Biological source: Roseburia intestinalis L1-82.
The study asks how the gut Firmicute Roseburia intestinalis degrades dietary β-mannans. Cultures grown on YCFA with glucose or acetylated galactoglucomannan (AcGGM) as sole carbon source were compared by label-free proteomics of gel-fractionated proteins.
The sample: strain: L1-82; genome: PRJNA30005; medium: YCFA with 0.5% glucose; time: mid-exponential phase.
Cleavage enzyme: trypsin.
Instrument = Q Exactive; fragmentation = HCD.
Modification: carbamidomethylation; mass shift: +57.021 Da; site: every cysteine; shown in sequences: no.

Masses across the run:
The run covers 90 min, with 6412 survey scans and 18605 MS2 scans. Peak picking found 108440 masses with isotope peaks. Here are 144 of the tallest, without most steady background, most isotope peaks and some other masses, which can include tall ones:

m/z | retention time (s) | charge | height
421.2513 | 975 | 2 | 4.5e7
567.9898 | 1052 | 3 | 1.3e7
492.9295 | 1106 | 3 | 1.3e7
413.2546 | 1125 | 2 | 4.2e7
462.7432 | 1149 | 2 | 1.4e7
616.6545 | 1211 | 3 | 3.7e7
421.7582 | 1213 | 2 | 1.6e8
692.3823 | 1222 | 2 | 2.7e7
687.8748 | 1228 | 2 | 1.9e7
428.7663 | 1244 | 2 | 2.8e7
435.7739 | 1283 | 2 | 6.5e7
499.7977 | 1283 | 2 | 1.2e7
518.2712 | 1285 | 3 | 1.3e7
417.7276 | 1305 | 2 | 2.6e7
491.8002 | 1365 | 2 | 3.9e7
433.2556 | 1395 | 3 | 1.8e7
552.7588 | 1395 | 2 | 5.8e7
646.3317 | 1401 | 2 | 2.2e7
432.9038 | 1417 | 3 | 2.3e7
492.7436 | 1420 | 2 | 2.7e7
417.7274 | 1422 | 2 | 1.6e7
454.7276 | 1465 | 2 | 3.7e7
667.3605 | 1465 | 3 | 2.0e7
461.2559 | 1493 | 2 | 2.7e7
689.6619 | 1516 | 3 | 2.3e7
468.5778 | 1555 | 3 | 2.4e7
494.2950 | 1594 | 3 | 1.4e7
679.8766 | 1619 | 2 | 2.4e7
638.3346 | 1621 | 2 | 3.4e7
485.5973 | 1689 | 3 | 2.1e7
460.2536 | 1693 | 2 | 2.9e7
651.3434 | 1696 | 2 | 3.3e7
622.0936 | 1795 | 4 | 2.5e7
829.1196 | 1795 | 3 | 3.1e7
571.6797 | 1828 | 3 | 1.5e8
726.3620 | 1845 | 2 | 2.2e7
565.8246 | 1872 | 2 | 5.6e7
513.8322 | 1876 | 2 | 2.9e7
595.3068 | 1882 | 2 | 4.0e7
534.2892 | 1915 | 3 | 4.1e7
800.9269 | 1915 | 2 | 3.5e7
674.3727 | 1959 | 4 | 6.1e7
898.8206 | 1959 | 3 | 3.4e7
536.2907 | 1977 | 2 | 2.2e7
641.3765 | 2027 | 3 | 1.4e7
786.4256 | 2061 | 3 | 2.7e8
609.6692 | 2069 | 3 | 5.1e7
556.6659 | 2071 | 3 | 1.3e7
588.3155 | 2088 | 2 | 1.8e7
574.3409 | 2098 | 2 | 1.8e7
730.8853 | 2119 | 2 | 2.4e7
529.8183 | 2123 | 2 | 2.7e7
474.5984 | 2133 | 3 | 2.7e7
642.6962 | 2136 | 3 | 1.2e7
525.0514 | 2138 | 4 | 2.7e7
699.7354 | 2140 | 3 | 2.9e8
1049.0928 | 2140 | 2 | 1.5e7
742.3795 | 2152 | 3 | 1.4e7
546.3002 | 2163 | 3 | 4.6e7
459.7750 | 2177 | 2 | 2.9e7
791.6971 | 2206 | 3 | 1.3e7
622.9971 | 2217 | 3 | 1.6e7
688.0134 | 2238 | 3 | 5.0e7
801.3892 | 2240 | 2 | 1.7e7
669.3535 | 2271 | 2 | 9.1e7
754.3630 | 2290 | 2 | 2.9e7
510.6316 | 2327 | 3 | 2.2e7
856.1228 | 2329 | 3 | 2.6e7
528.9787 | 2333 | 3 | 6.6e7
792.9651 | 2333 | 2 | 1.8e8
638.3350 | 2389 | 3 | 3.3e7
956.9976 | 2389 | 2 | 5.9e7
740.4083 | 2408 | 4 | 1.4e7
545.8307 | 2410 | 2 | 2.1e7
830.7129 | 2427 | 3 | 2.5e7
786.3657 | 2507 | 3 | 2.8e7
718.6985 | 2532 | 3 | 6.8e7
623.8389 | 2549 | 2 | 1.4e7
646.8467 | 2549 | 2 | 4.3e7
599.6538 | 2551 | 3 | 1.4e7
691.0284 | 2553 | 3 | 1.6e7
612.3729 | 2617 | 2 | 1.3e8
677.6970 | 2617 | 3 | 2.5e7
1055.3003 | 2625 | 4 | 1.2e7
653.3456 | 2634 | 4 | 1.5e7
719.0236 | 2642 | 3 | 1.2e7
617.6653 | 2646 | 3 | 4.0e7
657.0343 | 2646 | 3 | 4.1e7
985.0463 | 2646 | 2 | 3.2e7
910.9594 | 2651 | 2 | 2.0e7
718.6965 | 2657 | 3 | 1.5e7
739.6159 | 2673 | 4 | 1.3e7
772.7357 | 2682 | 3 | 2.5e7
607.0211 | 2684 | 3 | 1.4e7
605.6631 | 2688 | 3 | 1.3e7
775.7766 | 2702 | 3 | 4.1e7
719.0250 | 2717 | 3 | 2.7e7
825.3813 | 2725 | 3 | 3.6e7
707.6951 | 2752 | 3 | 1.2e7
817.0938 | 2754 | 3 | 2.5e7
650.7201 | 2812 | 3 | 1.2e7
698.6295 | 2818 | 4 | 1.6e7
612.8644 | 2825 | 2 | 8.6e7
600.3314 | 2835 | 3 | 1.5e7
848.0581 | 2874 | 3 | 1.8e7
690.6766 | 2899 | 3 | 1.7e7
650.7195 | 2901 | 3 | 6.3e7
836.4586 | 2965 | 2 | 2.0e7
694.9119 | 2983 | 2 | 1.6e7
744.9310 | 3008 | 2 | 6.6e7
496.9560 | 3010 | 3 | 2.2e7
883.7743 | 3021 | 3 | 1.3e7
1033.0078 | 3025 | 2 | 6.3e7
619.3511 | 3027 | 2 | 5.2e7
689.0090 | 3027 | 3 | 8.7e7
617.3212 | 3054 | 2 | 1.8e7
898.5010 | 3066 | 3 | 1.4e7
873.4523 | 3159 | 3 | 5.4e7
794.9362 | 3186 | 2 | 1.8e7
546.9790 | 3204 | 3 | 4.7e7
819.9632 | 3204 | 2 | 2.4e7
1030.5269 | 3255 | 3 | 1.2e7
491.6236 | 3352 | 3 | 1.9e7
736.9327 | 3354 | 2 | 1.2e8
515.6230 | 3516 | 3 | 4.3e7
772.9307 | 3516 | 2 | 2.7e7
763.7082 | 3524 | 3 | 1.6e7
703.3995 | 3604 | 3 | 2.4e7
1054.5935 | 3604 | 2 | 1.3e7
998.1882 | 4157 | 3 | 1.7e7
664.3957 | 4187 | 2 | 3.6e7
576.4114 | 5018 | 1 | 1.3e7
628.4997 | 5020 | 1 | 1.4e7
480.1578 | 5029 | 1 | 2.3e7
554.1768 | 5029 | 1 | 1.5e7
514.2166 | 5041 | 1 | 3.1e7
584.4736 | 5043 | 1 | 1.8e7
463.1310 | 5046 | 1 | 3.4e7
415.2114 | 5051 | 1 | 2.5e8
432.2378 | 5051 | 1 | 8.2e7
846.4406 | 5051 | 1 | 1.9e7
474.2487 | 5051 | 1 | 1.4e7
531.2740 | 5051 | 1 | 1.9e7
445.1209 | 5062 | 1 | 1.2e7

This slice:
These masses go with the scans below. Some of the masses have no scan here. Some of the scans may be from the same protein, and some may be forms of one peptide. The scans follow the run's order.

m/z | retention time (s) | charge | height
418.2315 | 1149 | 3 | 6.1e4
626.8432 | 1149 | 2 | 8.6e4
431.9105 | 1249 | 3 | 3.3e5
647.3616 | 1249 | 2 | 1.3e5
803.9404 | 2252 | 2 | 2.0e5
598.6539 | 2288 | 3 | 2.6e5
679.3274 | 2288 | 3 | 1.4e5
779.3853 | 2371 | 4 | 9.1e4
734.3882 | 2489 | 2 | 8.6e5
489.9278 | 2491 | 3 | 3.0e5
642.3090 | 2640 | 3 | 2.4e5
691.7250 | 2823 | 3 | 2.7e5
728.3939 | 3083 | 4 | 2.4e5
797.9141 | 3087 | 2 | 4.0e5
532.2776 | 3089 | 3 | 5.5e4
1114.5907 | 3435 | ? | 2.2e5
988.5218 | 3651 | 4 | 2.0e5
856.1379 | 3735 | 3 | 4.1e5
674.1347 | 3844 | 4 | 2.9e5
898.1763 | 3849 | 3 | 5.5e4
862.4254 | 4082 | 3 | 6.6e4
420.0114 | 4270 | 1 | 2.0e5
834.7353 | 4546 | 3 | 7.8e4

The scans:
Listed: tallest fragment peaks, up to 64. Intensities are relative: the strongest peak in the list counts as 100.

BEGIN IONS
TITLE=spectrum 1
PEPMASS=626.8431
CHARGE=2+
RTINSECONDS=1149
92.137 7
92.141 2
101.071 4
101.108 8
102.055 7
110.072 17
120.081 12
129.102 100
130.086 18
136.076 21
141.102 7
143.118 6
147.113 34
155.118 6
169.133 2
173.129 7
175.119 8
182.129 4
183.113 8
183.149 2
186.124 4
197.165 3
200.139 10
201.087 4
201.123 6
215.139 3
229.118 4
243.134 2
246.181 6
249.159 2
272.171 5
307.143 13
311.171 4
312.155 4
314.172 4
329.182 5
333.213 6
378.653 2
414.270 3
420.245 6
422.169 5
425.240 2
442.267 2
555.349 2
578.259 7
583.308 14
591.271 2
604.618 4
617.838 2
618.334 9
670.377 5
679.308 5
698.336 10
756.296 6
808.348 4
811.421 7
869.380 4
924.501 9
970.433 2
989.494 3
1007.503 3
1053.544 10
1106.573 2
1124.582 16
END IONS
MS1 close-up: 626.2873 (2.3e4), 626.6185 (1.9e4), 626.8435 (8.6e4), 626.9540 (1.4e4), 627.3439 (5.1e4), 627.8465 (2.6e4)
Explained peaks:
y(1) +K 147.113
y(2) +V 246.181
y(3) +S 333.213
y(4) +S 420.245
y(5) +Y 583.308
y(6) +D 698.336
y(7) +I 811.421
y(8) +L 924.501
y(9) +E 1053.544
y(10) +A 1124.582
b(2) +KA 200.139
b(3) +E 329.182
b(4) +L 442.267
b(5) +I 555.349
b(6) +D 670.377
b(9) +YSS 1007.503
b(10) +V 1106.573
y(1)-H2O 129.102
y(1)-NH3 130.086
b(2)-H2O 182.129
b(2)-NH3 183.113
b(3)-H2O 311.171
b(3)-NH3 312.155
b(4)-NH3 425.240
b(9)-H2O 989.494
a(1) 101.108
a(4) 414.270
precursor-H2O²⁺ 617.838
precursor-NH3²⁺ 618.334
internal-AE 201.087
internal-ID-CO 201.123
internal-EL-CO 215.139
internal-ID 229.118
internal-EL 243.134
internal-AEL 314.172
imm(E) 102.055
imm(Y) 136.076
Rank 1: KAELIDYSSVK 99%

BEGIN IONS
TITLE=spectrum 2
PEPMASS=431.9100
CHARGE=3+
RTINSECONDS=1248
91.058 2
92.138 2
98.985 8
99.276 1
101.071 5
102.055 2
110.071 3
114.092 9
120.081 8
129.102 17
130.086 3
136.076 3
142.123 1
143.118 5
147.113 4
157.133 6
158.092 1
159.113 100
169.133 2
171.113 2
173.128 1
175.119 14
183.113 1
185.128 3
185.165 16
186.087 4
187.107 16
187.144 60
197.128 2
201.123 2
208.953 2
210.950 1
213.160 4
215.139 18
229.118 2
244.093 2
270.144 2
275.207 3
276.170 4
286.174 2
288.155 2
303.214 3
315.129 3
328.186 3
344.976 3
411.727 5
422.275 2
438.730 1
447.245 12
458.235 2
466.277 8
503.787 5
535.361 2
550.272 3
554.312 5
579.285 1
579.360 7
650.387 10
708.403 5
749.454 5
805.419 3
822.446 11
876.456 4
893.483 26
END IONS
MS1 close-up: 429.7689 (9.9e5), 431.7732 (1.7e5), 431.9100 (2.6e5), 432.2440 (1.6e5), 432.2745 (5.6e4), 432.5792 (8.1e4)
Explained peaks:
y(1) +R 175.119
y(2) +K 303.214
y(3) +Y 466.277
y(4) +L 579.360
y(5) +E 708.403
y(6) +N 822.446
y(6)²⁺ 411.727
y(7) +A 893.483
y(7)²⁺ 447.245
y(8)²⁺ +L 503.787
y(9)²⁺ +T 554.312
b(2) +SV 187.107
b(3) +T 288.155
y(1)-NH3 158.092
y(6)-NH3 805.419
y(7)-NH3 876.456
y(7)-NH3²⁺ 438.730
b(3)-H2O 270.144
a(2) 159.113
internal-LA-CO 157.133
internal-VT-CO 173.128
internal-VT-H2O 183.113
internal-LA 185.128
internal-AN 186.087
internal-TL-CO 187.144
internal-TL-H2O 197.128
internal-VT 201.123
internal-TL 215.139
internal-NE 244.093
internal-TLA 286.174
internal-ANE 315.129
imm(E) 102.055
imm(Y) 136.076
Rank 1: SVTLANELYKR 99%

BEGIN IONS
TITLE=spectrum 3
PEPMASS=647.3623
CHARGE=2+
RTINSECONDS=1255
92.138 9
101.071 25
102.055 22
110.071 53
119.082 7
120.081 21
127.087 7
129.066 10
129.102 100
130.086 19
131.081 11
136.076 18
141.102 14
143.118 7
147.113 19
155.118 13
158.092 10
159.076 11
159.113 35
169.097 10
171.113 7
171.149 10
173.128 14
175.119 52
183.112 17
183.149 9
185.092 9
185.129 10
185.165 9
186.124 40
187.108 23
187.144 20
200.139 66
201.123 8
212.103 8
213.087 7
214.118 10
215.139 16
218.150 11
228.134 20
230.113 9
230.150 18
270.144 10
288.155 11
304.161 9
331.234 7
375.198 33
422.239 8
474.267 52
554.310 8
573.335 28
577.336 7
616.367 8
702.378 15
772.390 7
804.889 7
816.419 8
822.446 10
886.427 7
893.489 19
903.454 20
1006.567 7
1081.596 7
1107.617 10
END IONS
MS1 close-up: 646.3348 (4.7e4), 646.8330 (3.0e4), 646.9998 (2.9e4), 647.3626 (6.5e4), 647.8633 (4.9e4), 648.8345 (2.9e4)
The same neutral mass as scan 2, in a different charge state and at about the same time. Recurring here: scan 2's b(2), b(3), y(1), y(6), y(7) and y(9)²⁺.
Explained peaks:
y(1) +R 175.119
y(6) 822.446
y(7) +A 893.489
y(8) +L 1006.567
y(9) +T 1107.617
y(9)²⁺ 554.310
b(2) +SV 187.108
b(3) +T 288.155
y(1)-NH3 158.092
b(2)-H2O 169.097
b(3)-H2O 270.144
a(2) 159.113
imm(E) 102.055
imm(Y) 136.076
Rank 1: SVTLANELYKR 99%

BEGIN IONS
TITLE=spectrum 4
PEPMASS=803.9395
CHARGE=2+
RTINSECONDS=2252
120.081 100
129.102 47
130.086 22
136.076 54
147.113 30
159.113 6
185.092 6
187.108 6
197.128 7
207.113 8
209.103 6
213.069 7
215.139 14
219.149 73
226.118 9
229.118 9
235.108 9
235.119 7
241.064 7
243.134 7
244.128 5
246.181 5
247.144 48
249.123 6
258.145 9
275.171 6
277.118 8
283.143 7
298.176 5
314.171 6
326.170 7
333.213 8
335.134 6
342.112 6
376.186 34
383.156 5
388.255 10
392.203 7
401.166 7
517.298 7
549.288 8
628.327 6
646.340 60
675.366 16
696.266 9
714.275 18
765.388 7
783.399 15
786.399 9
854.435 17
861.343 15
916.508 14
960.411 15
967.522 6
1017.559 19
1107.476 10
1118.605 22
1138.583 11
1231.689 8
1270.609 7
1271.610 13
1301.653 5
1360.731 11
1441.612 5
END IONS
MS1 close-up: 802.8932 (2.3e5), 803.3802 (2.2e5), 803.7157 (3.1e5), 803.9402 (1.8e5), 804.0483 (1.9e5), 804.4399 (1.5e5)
Explained peaks:
y(1) +K 147.113
y(2) +Q 275.171
y(3) +L 388.255
y(4) +E 517.298
y(6) +SA 675.366
y(8) +LQ 916.508
y(9) +T 1017.559
y(10) +T 1118.605
y(11) +L 1231.689
y(12) +E 1360.731
b(2) +FV 247.144
b(3) +E 376.186
y(1)-H2O 129.102
y(1)-NH3 130.086
y(2)-NH3 258.145
y(7)-NH3 786.399
a(2) 219.149
internal-LT-H2O 197.128
internal-LT 215.139
internal-VE 229.118
internal-EL 243.134
internal-AEL 314.171
imm(F) 120.081
Rank 1: FVELTTLQSAELQK 99%

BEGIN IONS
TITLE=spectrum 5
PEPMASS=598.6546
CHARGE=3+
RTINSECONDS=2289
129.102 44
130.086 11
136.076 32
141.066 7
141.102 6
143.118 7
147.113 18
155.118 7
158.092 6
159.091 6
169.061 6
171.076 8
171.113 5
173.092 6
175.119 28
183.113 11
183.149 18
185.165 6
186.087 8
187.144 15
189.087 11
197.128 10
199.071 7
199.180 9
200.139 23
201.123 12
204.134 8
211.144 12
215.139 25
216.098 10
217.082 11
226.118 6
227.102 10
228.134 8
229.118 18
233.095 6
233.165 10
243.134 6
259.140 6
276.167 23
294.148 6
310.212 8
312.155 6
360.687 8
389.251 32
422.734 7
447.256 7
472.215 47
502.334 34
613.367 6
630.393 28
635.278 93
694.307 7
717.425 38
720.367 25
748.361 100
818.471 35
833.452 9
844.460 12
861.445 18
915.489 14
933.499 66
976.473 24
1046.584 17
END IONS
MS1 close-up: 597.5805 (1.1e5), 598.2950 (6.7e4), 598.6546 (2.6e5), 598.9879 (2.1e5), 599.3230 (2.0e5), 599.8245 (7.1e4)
Explained peaks:
y(1) +R 175.119
y(2) +T 276.167
y(3) +L 389.251
y(4) +L 502.334
y(5) +Q 630.393
y(6) +S 717.425
y(7) +T 818.471
y(8) +D 933.499
y(9) +I 1046.584
b(4) 472.215
b(5) +Y 635.278
b(6) +I 748.361
b(7) +I 861.445
b(8) +D 976.473
y(1)-NH3 158.092
y(2)-NH3 259.140
y(5)-NH3 613.367
y(8)-H2O 915.489
a(6) 720.367
a(7) 833.452
internal-TS-H2O 171.076
internal-LT-CO 187.144
internal-TS 189.087
internal-LT-H2O 197.128
internal-DT-H2O 199.071
internal-ID-CO 201.123
internal-LT 215.139
internal-SQ 216.098
internal-DT 217.082
internal-ID 229.118
imm(Y) 136.076
Rank 1: ERADYIIDTSQLLTR 98%

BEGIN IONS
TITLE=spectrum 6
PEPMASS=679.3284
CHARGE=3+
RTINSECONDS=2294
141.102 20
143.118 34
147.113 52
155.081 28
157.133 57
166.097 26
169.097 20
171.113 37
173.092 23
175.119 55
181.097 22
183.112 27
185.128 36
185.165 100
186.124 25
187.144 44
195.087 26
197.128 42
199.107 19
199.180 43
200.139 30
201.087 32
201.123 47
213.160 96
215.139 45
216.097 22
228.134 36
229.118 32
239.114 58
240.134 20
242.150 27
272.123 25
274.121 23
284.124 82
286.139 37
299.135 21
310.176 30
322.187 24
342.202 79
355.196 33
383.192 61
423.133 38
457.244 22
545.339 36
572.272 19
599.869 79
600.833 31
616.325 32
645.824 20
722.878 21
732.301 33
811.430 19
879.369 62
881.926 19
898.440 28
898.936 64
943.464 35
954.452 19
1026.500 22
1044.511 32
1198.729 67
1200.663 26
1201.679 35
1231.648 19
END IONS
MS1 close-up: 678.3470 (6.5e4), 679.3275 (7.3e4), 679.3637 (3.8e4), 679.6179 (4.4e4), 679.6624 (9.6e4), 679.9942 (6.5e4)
Explained peaks:
y(1) +K 147.113
y(2) +Y 310.176
y(3) +F 457.244
y(4) +D 572.272
y(5) +C 732.301
y(6) +F 879.369
y(14)²⁺ 881.926
b(2) +LC 274.121
b(8) 943.464
b(9) +T 1044.511
b(6)-H2O²⁺ 355.196
b(9)-H2O 1026.500
Rank 1: LCVRPTSETLFCDFYK 99%

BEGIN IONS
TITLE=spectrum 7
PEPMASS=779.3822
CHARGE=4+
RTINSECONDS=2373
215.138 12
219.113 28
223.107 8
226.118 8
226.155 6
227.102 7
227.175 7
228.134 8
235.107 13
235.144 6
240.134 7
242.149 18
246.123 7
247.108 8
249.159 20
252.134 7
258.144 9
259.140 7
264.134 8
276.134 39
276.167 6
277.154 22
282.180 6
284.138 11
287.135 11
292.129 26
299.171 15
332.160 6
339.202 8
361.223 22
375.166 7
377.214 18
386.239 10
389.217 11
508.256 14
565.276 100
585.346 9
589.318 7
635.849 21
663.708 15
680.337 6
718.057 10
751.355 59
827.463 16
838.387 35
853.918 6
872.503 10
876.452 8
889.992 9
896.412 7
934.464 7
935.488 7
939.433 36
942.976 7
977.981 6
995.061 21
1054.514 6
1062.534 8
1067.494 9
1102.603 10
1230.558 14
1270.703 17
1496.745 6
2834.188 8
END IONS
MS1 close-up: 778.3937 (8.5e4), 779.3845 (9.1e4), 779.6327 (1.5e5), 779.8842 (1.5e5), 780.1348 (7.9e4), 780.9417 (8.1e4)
Explained peaks:
y(2) +TR 276.167
y(3) +T 377.214
y(4) +M 508.256
y(5) +G 565.276
y(6) +W 751.355
y(7) +S 838.387
y(8) +T 939.433
y(9) +Q 1067.494
y(10) +Y 1230.558
b(2) +AF 219.113
b(3) +G 276.134
b(4) +I 389.217
b(6) +QY 680.337
b(8) +TD 896.412
b(16)²⁺ 942.976
y(2)-NH3 259.140
b(16)-NH3²⁺ 934.464
a(4) 361.223
internal-IQ 242.149
internal-QY-CO 264.134
internal-QY 292.129
internal-GIQ 299.171
internal-TSW 375.166
Rank 1: AFGIQYTDKDNKLQYVYQTSWGMTTR 99%
Likely also present: ANTPATEALVAELEK/2 at m/z 778.91, with b(3) 287.135, y(5) 589.318, y(8) 872.503, y(10) 1102.603

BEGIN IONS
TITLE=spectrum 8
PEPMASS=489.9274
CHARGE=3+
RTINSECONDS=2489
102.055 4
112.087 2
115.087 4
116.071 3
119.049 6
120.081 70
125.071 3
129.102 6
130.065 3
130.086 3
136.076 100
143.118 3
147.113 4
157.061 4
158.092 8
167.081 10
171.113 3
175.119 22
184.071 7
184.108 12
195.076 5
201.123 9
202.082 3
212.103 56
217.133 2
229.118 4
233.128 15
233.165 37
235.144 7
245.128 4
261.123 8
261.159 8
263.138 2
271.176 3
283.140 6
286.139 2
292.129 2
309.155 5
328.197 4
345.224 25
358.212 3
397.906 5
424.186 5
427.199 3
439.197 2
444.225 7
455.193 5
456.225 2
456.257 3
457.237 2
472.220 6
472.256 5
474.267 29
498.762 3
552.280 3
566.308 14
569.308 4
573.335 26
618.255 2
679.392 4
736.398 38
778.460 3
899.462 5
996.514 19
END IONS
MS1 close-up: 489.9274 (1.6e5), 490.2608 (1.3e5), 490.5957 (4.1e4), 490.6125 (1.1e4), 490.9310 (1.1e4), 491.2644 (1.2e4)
Explained peaks:
y(1) +R 175.119
y(3) +GL 345.224
y(4) +E 474.267
y(5) +V 573.335
y(6) +Y 736.398
y(7) +Y 899.462
y(8) +P 996.514
y(8)²⁺ 498.762
b(2) +FL 261.159
b(3) +P 358.212
b(4) +N 472.256
b(5) +P 569.308
y(1)-NH3 158.092
y(2)-NH3 271.176
y(3)-NH3 328.197
y(4)-H2O 456.257
y(4)-NH3 457.237
b(5)-NH3 552.280
a(2) 233.165
internal-GL-CO 143.118
internal-GL 171.113
internal-PN-CO 184.108
internal-VE-CO 201.123
internal-PN 212.103
internal-VE 229.118
internal-PY-CO 233.128
internal-YV-CO 235.144
internal-PY 261.123
internal-YV 263.138
internal-VEG 286.139
internal-PNP 309.155
internal-PYY 424.186
internal-PNPY 472.220
imm(E) 102.055
imm(R-NH3) 112.087
imm(F) 120.081
imm(Y) 136.076
Rank 1: FLPNPYYVEGLR 99%

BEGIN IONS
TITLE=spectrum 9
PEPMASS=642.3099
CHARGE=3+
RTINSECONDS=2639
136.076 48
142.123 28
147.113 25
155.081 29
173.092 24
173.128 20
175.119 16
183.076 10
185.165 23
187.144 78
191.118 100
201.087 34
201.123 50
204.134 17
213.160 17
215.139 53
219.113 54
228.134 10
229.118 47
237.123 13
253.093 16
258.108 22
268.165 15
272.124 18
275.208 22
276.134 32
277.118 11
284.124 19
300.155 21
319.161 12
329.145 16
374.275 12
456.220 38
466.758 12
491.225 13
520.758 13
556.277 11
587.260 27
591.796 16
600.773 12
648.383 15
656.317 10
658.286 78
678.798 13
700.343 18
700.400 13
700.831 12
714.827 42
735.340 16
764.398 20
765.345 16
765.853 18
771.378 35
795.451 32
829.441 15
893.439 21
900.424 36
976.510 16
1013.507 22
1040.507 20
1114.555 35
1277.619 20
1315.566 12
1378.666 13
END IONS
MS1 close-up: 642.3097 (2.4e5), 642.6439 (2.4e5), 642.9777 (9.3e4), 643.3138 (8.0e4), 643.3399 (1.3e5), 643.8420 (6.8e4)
Explained peaks:
y(1) +K 147.113
y(2) +G 204.134
y(3) +D 319.161
y(4) +H 456.220
y(5) +M 587.260
y(6) +L 700.343
y(7) +A 771.378
y(8) +E 900.424
y(9) +I 1013.507
y(10) +T 1114.555
y(11) +Y 1277.619
y(12) +T 1378.666
b(2) +FA 219.113
b(3) +G 276.134
a(2) 191.118
internal-GAE 258.108
internal-AEA 272.124
internal-AGAE 329.145
imm(Y) 136.076
Rank 1: FAGAEATYTIEALMHDGK 99%

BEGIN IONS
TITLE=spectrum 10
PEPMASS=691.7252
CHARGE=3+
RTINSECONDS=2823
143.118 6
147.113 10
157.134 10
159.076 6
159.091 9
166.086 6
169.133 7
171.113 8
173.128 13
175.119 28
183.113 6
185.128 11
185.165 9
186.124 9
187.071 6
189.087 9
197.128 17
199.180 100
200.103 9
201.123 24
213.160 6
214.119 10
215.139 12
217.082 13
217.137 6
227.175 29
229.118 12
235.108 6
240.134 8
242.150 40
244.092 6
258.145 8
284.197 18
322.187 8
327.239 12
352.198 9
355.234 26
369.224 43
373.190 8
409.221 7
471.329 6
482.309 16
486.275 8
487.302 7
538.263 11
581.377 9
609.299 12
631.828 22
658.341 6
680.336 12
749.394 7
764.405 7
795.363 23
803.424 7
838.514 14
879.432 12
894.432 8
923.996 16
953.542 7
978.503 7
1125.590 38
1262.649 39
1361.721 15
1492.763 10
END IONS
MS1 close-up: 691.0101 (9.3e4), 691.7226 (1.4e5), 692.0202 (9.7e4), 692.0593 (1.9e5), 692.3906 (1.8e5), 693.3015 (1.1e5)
Explained peaks:
y(1) +R 175.119
y(3) +PP 369.224
y(4) +L 482.309
y(5) +V 581.377
y(8) +SGL 838.514
y(9) +D 953.542
y(11) +GD 1125.590
y(12) +H 1262.649
y(12)²⁺ 631.828
y(13) +V 1361.721
y(15)²⁺ +IM 803.424
y(18)²⁺ +GAI 923.996
b(2) +LI 227.175
b(3) +G 284.197
b(4) +A 355.234
y(3)-NH3 352.198
a(2) 199.180
a(4) 327.239
internal-IG-CO 143.118
internal-AI-CO 157.134
internal-IG 171.113
internal-AI 185.128
internal-LV-CO 185.165
internal-LV 213.160
internal-SGL-H2O 240.134
internal-IGA 242.150
internal-SGL 258.145
Rank 1: LIGAIIMVHGDDSGLVLPPR 99%

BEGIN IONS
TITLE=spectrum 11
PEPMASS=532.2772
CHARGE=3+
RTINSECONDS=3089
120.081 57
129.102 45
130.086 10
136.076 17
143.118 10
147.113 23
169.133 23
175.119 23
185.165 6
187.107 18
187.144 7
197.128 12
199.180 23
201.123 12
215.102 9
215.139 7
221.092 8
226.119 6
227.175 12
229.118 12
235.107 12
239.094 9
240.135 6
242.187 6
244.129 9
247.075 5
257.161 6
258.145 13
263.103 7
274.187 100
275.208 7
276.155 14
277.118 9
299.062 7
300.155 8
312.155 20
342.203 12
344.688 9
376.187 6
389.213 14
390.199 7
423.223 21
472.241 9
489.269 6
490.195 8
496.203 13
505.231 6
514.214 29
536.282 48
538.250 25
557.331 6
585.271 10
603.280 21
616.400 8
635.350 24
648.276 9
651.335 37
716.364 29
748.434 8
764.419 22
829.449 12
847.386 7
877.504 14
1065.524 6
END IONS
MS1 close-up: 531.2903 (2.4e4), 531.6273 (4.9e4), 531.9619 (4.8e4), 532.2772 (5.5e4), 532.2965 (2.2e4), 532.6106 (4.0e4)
Explained peaks:
y(1) +R 175.119
y(2) +V 274.187
y(3) +D 389.213
y(4) +F 536.282
y(5) +V 635.350
y(6) +L 748.434
y(9) +DSD 1065.524
b(2) +YG 221.092
b(8) 847.386
y(2)-NH3 257.161
internal-PVD 312.155
internal-PVDSD 514.214
imm(F) 120.081
imm(Y) 136.076
Rank 1: YGIPVDSDLVFDVR 99%
Likely also present: MDDKLIIILDFEK/3 at m/z 531.63, with y(1) 147.113, b(2) 247.075, y(2) 276.155, y(3) 423.223, b(4) 490.195, y(4) 538.250, b(5) 603.280, y(5) 651.335, b(6) 716.364, y(6) 764.419, b(7) 829.449, y(7) 877.504

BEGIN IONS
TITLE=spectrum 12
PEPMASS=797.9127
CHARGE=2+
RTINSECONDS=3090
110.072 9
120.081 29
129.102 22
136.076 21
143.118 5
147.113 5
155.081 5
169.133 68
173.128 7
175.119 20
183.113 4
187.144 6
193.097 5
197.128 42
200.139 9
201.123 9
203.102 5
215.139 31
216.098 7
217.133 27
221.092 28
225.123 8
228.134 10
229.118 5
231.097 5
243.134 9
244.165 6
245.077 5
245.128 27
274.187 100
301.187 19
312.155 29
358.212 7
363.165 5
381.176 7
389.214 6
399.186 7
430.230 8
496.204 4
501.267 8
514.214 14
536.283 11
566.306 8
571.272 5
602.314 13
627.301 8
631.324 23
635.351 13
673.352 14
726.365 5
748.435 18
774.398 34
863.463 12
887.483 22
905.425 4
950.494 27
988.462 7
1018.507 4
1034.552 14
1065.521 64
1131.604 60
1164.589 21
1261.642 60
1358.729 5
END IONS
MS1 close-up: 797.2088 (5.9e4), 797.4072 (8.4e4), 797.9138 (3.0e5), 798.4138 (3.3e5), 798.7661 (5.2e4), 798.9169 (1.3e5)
The same neutral mass as scan 11, in a different charge state and at about the same time. The peaks in common include that scan's b(2), y(1), y(2), y(3), y(4), y(5), y(6) and y(9).
Explained peaks:
y(1) +R 175.119
y(2) +V 274.187
y(3) +D 389.214
y(4) +F 536.283
y(5) +V 635.351
y(6) +L 748.435
y(7) +D 863.463
y(8) +S 950.494
y(9) +D 1065.521
y(10) +V 1164.589
y(11) +P 1261.642
y(11)²⁺ 631.324
b(2) +YG 221.092
a(2) 193.097
internal-PV-CO 169.133
internal-PV 197.128
internal-DL-CO 201.123
internal-DL 229.118
internal-PVD 312.155
internal-PVDS 399.186
internal-PVDSD 514.214
internal-PVDSDL 627.301
imm(F) 120.081
imm(Y) 136.076
Rank 1: YGIPVDSDLVFDVR 99%

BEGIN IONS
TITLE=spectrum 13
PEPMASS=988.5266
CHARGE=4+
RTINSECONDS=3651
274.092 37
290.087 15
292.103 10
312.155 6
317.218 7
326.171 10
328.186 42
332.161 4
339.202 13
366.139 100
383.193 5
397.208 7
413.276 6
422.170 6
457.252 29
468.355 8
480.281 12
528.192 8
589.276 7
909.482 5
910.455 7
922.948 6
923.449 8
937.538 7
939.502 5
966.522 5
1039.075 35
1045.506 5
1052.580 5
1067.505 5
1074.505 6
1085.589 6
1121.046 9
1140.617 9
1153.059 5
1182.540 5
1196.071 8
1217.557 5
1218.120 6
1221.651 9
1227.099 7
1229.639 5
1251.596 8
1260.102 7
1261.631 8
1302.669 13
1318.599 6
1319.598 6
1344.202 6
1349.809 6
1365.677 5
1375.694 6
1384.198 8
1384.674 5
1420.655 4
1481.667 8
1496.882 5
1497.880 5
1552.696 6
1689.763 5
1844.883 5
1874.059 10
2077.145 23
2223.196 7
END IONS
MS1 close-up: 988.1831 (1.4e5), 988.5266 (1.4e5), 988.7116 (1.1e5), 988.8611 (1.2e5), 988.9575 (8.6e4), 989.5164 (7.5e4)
Explained peaks: nothing assigned
Rank 1: no peptide assigned

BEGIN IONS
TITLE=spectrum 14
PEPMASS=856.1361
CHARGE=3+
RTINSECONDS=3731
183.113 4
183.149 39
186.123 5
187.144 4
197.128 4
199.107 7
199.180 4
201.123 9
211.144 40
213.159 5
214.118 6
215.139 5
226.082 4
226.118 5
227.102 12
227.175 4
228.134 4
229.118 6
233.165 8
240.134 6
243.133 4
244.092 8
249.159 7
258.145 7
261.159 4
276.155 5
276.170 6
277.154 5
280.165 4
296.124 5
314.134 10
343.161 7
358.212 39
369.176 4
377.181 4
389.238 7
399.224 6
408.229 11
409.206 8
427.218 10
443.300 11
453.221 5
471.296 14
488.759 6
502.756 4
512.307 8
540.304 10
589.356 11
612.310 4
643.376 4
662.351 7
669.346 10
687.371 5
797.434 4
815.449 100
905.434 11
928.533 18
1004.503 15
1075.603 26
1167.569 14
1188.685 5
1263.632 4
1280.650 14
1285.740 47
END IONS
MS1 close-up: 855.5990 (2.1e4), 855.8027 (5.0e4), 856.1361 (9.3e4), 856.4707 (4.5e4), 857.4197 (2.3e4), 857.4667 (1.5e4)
Explained peaks:
y(2) +EK 276.155
y(3) +L 389.238
y(5) +SL 589.356
y(7) +PE 815.449
y(7)²⁺ 408.229
y(8) +I 928.533
y(9) +F 1075.603
y(10) +L 1188.685
y(11) +P 1285.740
y(11)²⁺ 643.376
b(2) +FK 276.170
b(6) 662.351
b(8) +EN 905.434
b(8)²⁺ 453.221
b(9) +V 1004.503
b(9)²⁺ 502.756
b(10) +Y 1167.569
b(11) +L 1280.650
y(2)-H2O 258.145
y(7)-H2O 797.434
y(7)-H2O²⁺ 399.224
b(11)-NH3 1263.632
internal-SL-H2O 183.113
internal-LP-CO 183.149
internal-NV-CO 186.123
internal-PE-CO 199.107
internal-LL-CO 199.180
internal-SL 201.123
internal-LP 211.144
internal-NV 214.118
internal-LE-CO 215.139
internal-EN-H2O 226.082
internal-PE 227.102
internal-LL 227.175
internal-VE 229.118
internal-LF-CO 233.165
internal-LE 243.133
internal-EN 244.092
internal-YL-CO 249.159
internal-LF 261.159
internal-YL 277.154
internal-PES-H2O 296.124
internal-PES 314.134
internal-VEN 343.161
internal-PLF 358.212
internal-NVY 377.181
internal-IPES 427.218
internal-LPLF 471.296
internal-PESLL 540.304
internal-PESLLE 669.346
Rank 1: FKETGVENVYLPLFIPESLLEK picked at isotope +1 99%

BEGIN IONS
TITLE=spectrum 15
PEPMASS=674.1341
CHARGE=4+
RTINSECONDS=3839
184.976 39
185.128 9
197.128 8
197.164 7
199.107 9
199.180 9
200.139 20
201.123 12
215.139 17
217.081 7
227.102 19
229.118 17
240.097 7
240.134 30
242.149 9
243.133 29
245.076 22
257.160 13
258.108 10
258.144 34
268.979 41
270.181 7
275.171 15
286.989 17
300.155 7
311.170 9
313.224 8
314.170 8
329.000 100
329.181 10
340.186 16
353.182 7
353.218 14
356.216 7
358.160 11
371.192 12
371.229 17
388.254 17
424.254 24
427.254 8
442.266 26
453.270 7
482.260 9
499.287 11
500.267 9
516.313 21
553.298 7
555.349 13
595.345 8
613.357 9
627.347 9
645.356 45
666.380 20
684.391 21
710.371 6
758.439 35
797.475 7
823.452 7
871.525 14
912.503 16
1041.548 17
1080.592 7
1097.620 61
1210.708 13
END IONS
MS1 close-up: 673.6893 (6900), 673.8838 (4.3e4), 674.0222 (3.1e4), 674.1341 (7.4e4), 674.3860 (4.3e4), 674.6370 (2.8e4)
Explained peaks:
y(2) +QK 275.171
y(3) +I 388.254
y(4) +Q 516.313
y(5) +E 645.356
y(6) +L 758.439
y(7) +L 871.525
y(9) +PE 1097.620
y(10) +L 1210.708
b(2) +EK 258.144
b(3) +I 371.229
b(4) +E 500.267
b(5) +I 613.357
b(6) +A 684.391
b(7) +L 797.475
b(8) +D 912.503
b(9) +E 1041.548
y(2)-H2O 257.160
y(4)-NH3 499.287
y(5)-H2O 627.347
y(9)-NH3 1080.592
b(2)-H2O 240.134
b(3)-H2O 353.218
b(4)-H2O 482.260
b(5)-H2O 595.345
b(6)-H2O 666.380
internal-IA 185.128
internal-PE-CO 199.107
internal-AK 200.139
internal-LD-CO 201.123
internal-IE-CO 215.139
internal-DE-CO 217.081
internal-PE 227.102
internal-LD 229.118
internal-EQ-H2O 240.097
internal-QI 242.149
internal-IE 243.133
internal-DE 245.076
internal-EQ 258.108
internal-ALD 300.155
internal-EAK-H2O 311.170
internal-AKL 313.224
internal-EIA 314.170
internal-EAK 329.181
internal-LPE 340.186
internal-LEQ-H2O 353.182
internal-IEI 356.216
internal-LDE 358.160
internal-LEQ 371.192
internal-IEIA 427.254
internal-LEAK 442.266
internal-LPEL 453.270
internal-PELLEQ 710.371
Rank 1: EKIEIALDELEAKLPELLEQIQK picked at isotope +1 99%

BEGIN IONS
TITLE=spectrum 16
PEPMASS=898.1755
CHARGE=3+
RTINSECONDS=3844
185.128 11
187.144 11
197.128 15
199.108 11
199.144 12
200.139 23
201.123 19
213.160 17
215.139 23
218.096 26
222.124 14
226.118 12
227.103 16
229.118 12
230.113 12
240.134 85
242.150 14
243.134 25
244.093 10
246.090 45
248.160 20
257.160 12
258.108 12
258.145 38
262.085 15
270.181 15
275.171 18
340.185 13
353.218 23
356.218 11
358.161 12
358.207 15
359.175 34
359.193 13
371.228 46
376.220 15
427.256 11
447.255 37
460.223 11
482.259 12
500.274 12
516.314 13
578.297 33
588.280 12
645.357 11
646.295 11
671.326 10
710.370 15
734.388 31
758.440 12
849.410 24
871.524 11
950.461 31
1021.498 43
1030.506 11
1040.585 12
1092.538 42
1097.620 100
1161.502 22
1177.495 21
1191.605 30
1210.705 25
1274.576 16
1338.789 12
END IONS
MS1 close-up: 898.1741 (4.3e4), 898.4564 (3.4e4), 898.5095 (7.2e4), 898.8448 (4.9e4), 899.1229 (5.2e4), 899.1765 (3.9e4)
Explained peaks:
y(2) +QK 275.171
y(4) +QI 516.314
y(5) +E 645.357
y(6) +L 758.440
y(7) +L 871.524
y(9) +PE 1097.620
y(10) +L 1210.705
y(11) +K 1338.789
y(18)²⁺ 1040.585
b(2) +EK 258.145
b(3) +I 371.228
b(4) +E 500.274
y(2)-H2O 257.160
y(7)-H2O²⁺ 427.256
b(2)-H2O 240.134
b(3)-H2O 353.218
b(4)-H2O 482.259
internal-LPE 340.185
internal-IEI 356.218
internal-LDE 358.161
internal-PELLEQ 710.370
Rank 1: EKIEIALDELEAKLPELLEQIQK 99%

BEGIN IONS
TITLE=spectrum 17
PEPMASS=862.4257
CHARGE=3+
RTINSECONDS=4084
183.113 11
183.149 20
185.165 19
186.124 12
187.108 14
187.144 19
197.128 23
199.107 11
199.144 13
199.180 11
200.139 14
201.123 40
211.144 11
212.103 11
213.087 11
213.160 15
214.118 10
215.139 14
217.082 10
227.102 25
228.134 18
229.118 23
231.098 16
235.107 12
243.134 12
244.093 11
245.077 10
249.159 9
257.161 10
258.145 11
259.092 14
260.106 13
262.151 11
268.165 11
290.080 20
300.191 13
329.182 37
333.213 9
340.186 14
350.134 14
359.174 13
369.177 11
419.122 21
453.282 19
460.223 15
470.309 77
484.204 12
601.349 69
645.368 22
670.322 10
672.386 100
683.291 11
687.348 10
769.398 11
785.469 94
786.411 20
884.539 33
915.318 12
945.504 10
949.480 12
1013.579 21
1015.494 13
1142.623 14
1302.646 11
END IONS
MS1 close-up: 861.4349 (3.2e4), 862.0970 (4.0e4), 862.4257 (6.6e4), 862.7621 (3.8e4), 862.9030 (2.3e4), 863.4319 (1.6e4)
Explained peaks:
y(4) 470.309
y(5) +M 601.349
y(6) +A 672.386
y(7) +L 785.469
y(8) +V 884.539
y(9) +E 1013.579
y(10) +E 1142.623
y(11) +C 1302.646
b(2) +TV 201.123
b(3) +Q 329.182
b(4) +M 460.223
b(6) +LN 687.348
b(7) +V 786.411
b(8) +Y 949.480
y(2)-NH3 257.161
y(4)-NH3 453.282
b(2)-H2O 183.113
b(6)-NH3 670.322
b(7)-NH3 769.398
internal-VL-CO 185.165
internal-NV-CO 186.124
internal-PV 197.128
internal-VV 199.144
internal-VQ-CO 200.139
internal-VL 213.160
internal-NV 214.118
internal-VQ 228.134
internal-EV 229.118
internal-EE-CO 231.098
internal-YA 235.107
internal-EE 259.092
internal-QM 260.106
internal-CE 290.080
internal-YAD 350.134
internal-VQM 359.174
internal-CEE 419.122
Rank 1: TVQMLNVYADFCEEVLAMPVVR picked at isotope +1 99%

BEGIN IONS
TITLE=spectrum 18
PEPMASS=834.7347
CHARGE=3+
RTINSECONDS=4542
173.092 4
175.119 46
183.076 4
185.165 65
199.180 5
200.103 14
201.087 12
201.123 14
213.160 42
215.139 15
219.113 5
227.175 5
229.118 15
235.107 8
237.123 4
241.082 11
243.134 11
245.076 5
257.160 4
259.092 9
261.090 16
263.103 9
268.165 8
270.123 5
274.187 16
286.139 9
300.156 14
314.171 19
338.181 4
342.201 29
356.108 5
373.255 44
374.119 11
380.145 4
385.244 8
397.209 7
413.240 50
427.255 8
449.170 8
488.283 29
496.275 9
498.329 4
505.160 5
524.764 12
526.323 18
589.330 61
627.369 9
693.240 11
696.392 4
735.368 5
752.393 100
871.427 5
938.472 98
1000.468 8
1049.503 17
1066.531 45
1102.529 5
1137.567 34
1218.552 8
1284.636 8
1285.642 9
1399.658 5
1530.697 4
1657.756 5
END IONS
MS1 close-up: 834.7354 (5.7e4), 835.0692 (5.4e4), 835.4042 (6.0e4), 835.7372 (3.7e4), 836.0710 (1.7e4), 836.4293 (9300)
Explained peaks:
y(1) +R 175.119
y(2) +V 274.187
y(3) +V 373.255
y(4) +D 488.283
y(5) +T 589.330
y(6) +Y 752.393
y(7) +W 938.472
y(8) +Q 1066.531
y(9) +A 1137.567
y(10) +F 1284.636
y(11) +D 1399.658
y(13) +EE 1657.756
b(2) +LV 213.160
b(3) +E 342.201
b(4) +A 413.240
b(5) +I 526.323
b(6) +T 627.369
b(11) 1218.552
y(2)-NH3 257.160
y(6)-NH3 735.368
y(8)-NH3 1049.503
y(8)-H2O²⁺ 524.764
b(7)-H2O 696.392
a(2) 185.165
a(4) 385.244
a(5) 498.329
internal-EA-CO 173.092
internal-EA-H2O 183.076
internal-AQ 200.103
internal-EA 201.087
internal-VE-CO 201.123
internal-IT 215.139
internal-FA 219.113
internal-VE 229.118
internal-DF-CO 235.107
internal-EE-H2O 241.082
internal-ED 245.076
internal-EE 259.092
internal-ME 261.090
internal-DF 263.103
internal-VEA 300.156
internal-EAI 314.171
internal-EED-H2O 356.108
internal-EED 374.119
internal-YTD 380.145
internal-TSME 449.170
internal-MEED 505.160
y(10) 13C 1285.642
Rank 1: LVEAITSMEEDFAQWYTDVVR 99%

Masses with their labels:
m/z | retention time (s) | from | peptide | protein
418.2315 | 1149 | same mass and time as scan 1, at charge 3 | KAELIDYSSVK | proS
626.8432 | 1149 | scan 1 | KAELIDYSSVK | proS
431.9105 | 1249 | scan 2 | SVTLANELYKR | yvcJ
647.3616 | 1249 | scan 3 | SVTLANELYKR | yvcJ
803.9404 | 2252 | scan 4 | FVELTTLQSAELQK | yvcJ
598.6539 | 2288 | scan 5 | ERADYIIDTSQLLTR | yvcJ
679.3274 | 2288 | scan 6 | LCVRPTSETLFCDFYK | proS
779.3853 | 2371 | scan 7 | AFGIQYTDKDNKLQYVYQTSWGMTTR | proS
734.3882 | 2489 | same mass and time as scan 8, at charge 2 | FLPNPYYVEGLR | yvcJ
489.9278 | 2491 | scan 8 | FLPNPYYVEGLR | yvcJ
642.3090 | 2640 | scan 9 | FAGAEATYTIEALMHDGK | proS
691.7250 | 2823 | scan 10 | LIGAIIMVHGDDSGLVLPPR | proS
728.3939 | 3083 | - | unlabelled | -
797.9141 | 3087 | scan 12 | YGIPVDSDLVFDVR | yvcJ
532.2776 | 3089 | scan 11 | YGIPVDSDLVFDVR | yvcJ
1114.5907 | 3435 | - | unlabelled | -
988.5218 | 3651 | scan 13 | unlabelled | -
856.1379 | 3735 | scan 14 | FKETGVENVYLPLFIPESLLEK picked at isotope +1 | proS
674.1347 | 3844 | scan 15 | EKIEIALDELEAKLPELLEQIQK picked at isotope +1 | proS
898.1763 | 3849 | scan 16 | EKIEIALDELEAKLPELLEQIQK | proS
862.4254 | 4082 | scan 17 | TVQMLNVYADFCEEVLAMPVVR picked at isotope +1 | proS
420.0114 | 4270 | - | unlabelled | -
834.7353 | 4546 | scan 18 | LVEAITSMEEDFAQWYTDVVR | proS

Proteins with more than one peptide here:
- Scans 1, 6, 7, 9, 10, 14, 15, 16, 17 and 18: 9 peptides of Proline--tRNA ligase (proS, C7G8E6). These scans cover residues 7-38, 62-83, 110-125, 179-200, 209-226, 243-288 and 369-391 of its 479 residues.
- Scans 2, 3, 4, 5, 8, 11 and 12: 5 peptides of Nucleotide-binding protein YvcJ (yvcJ, C7G5E2). These scans cover residues 40-53, 130-144, 174-199 and 257-267 of its 291 residues.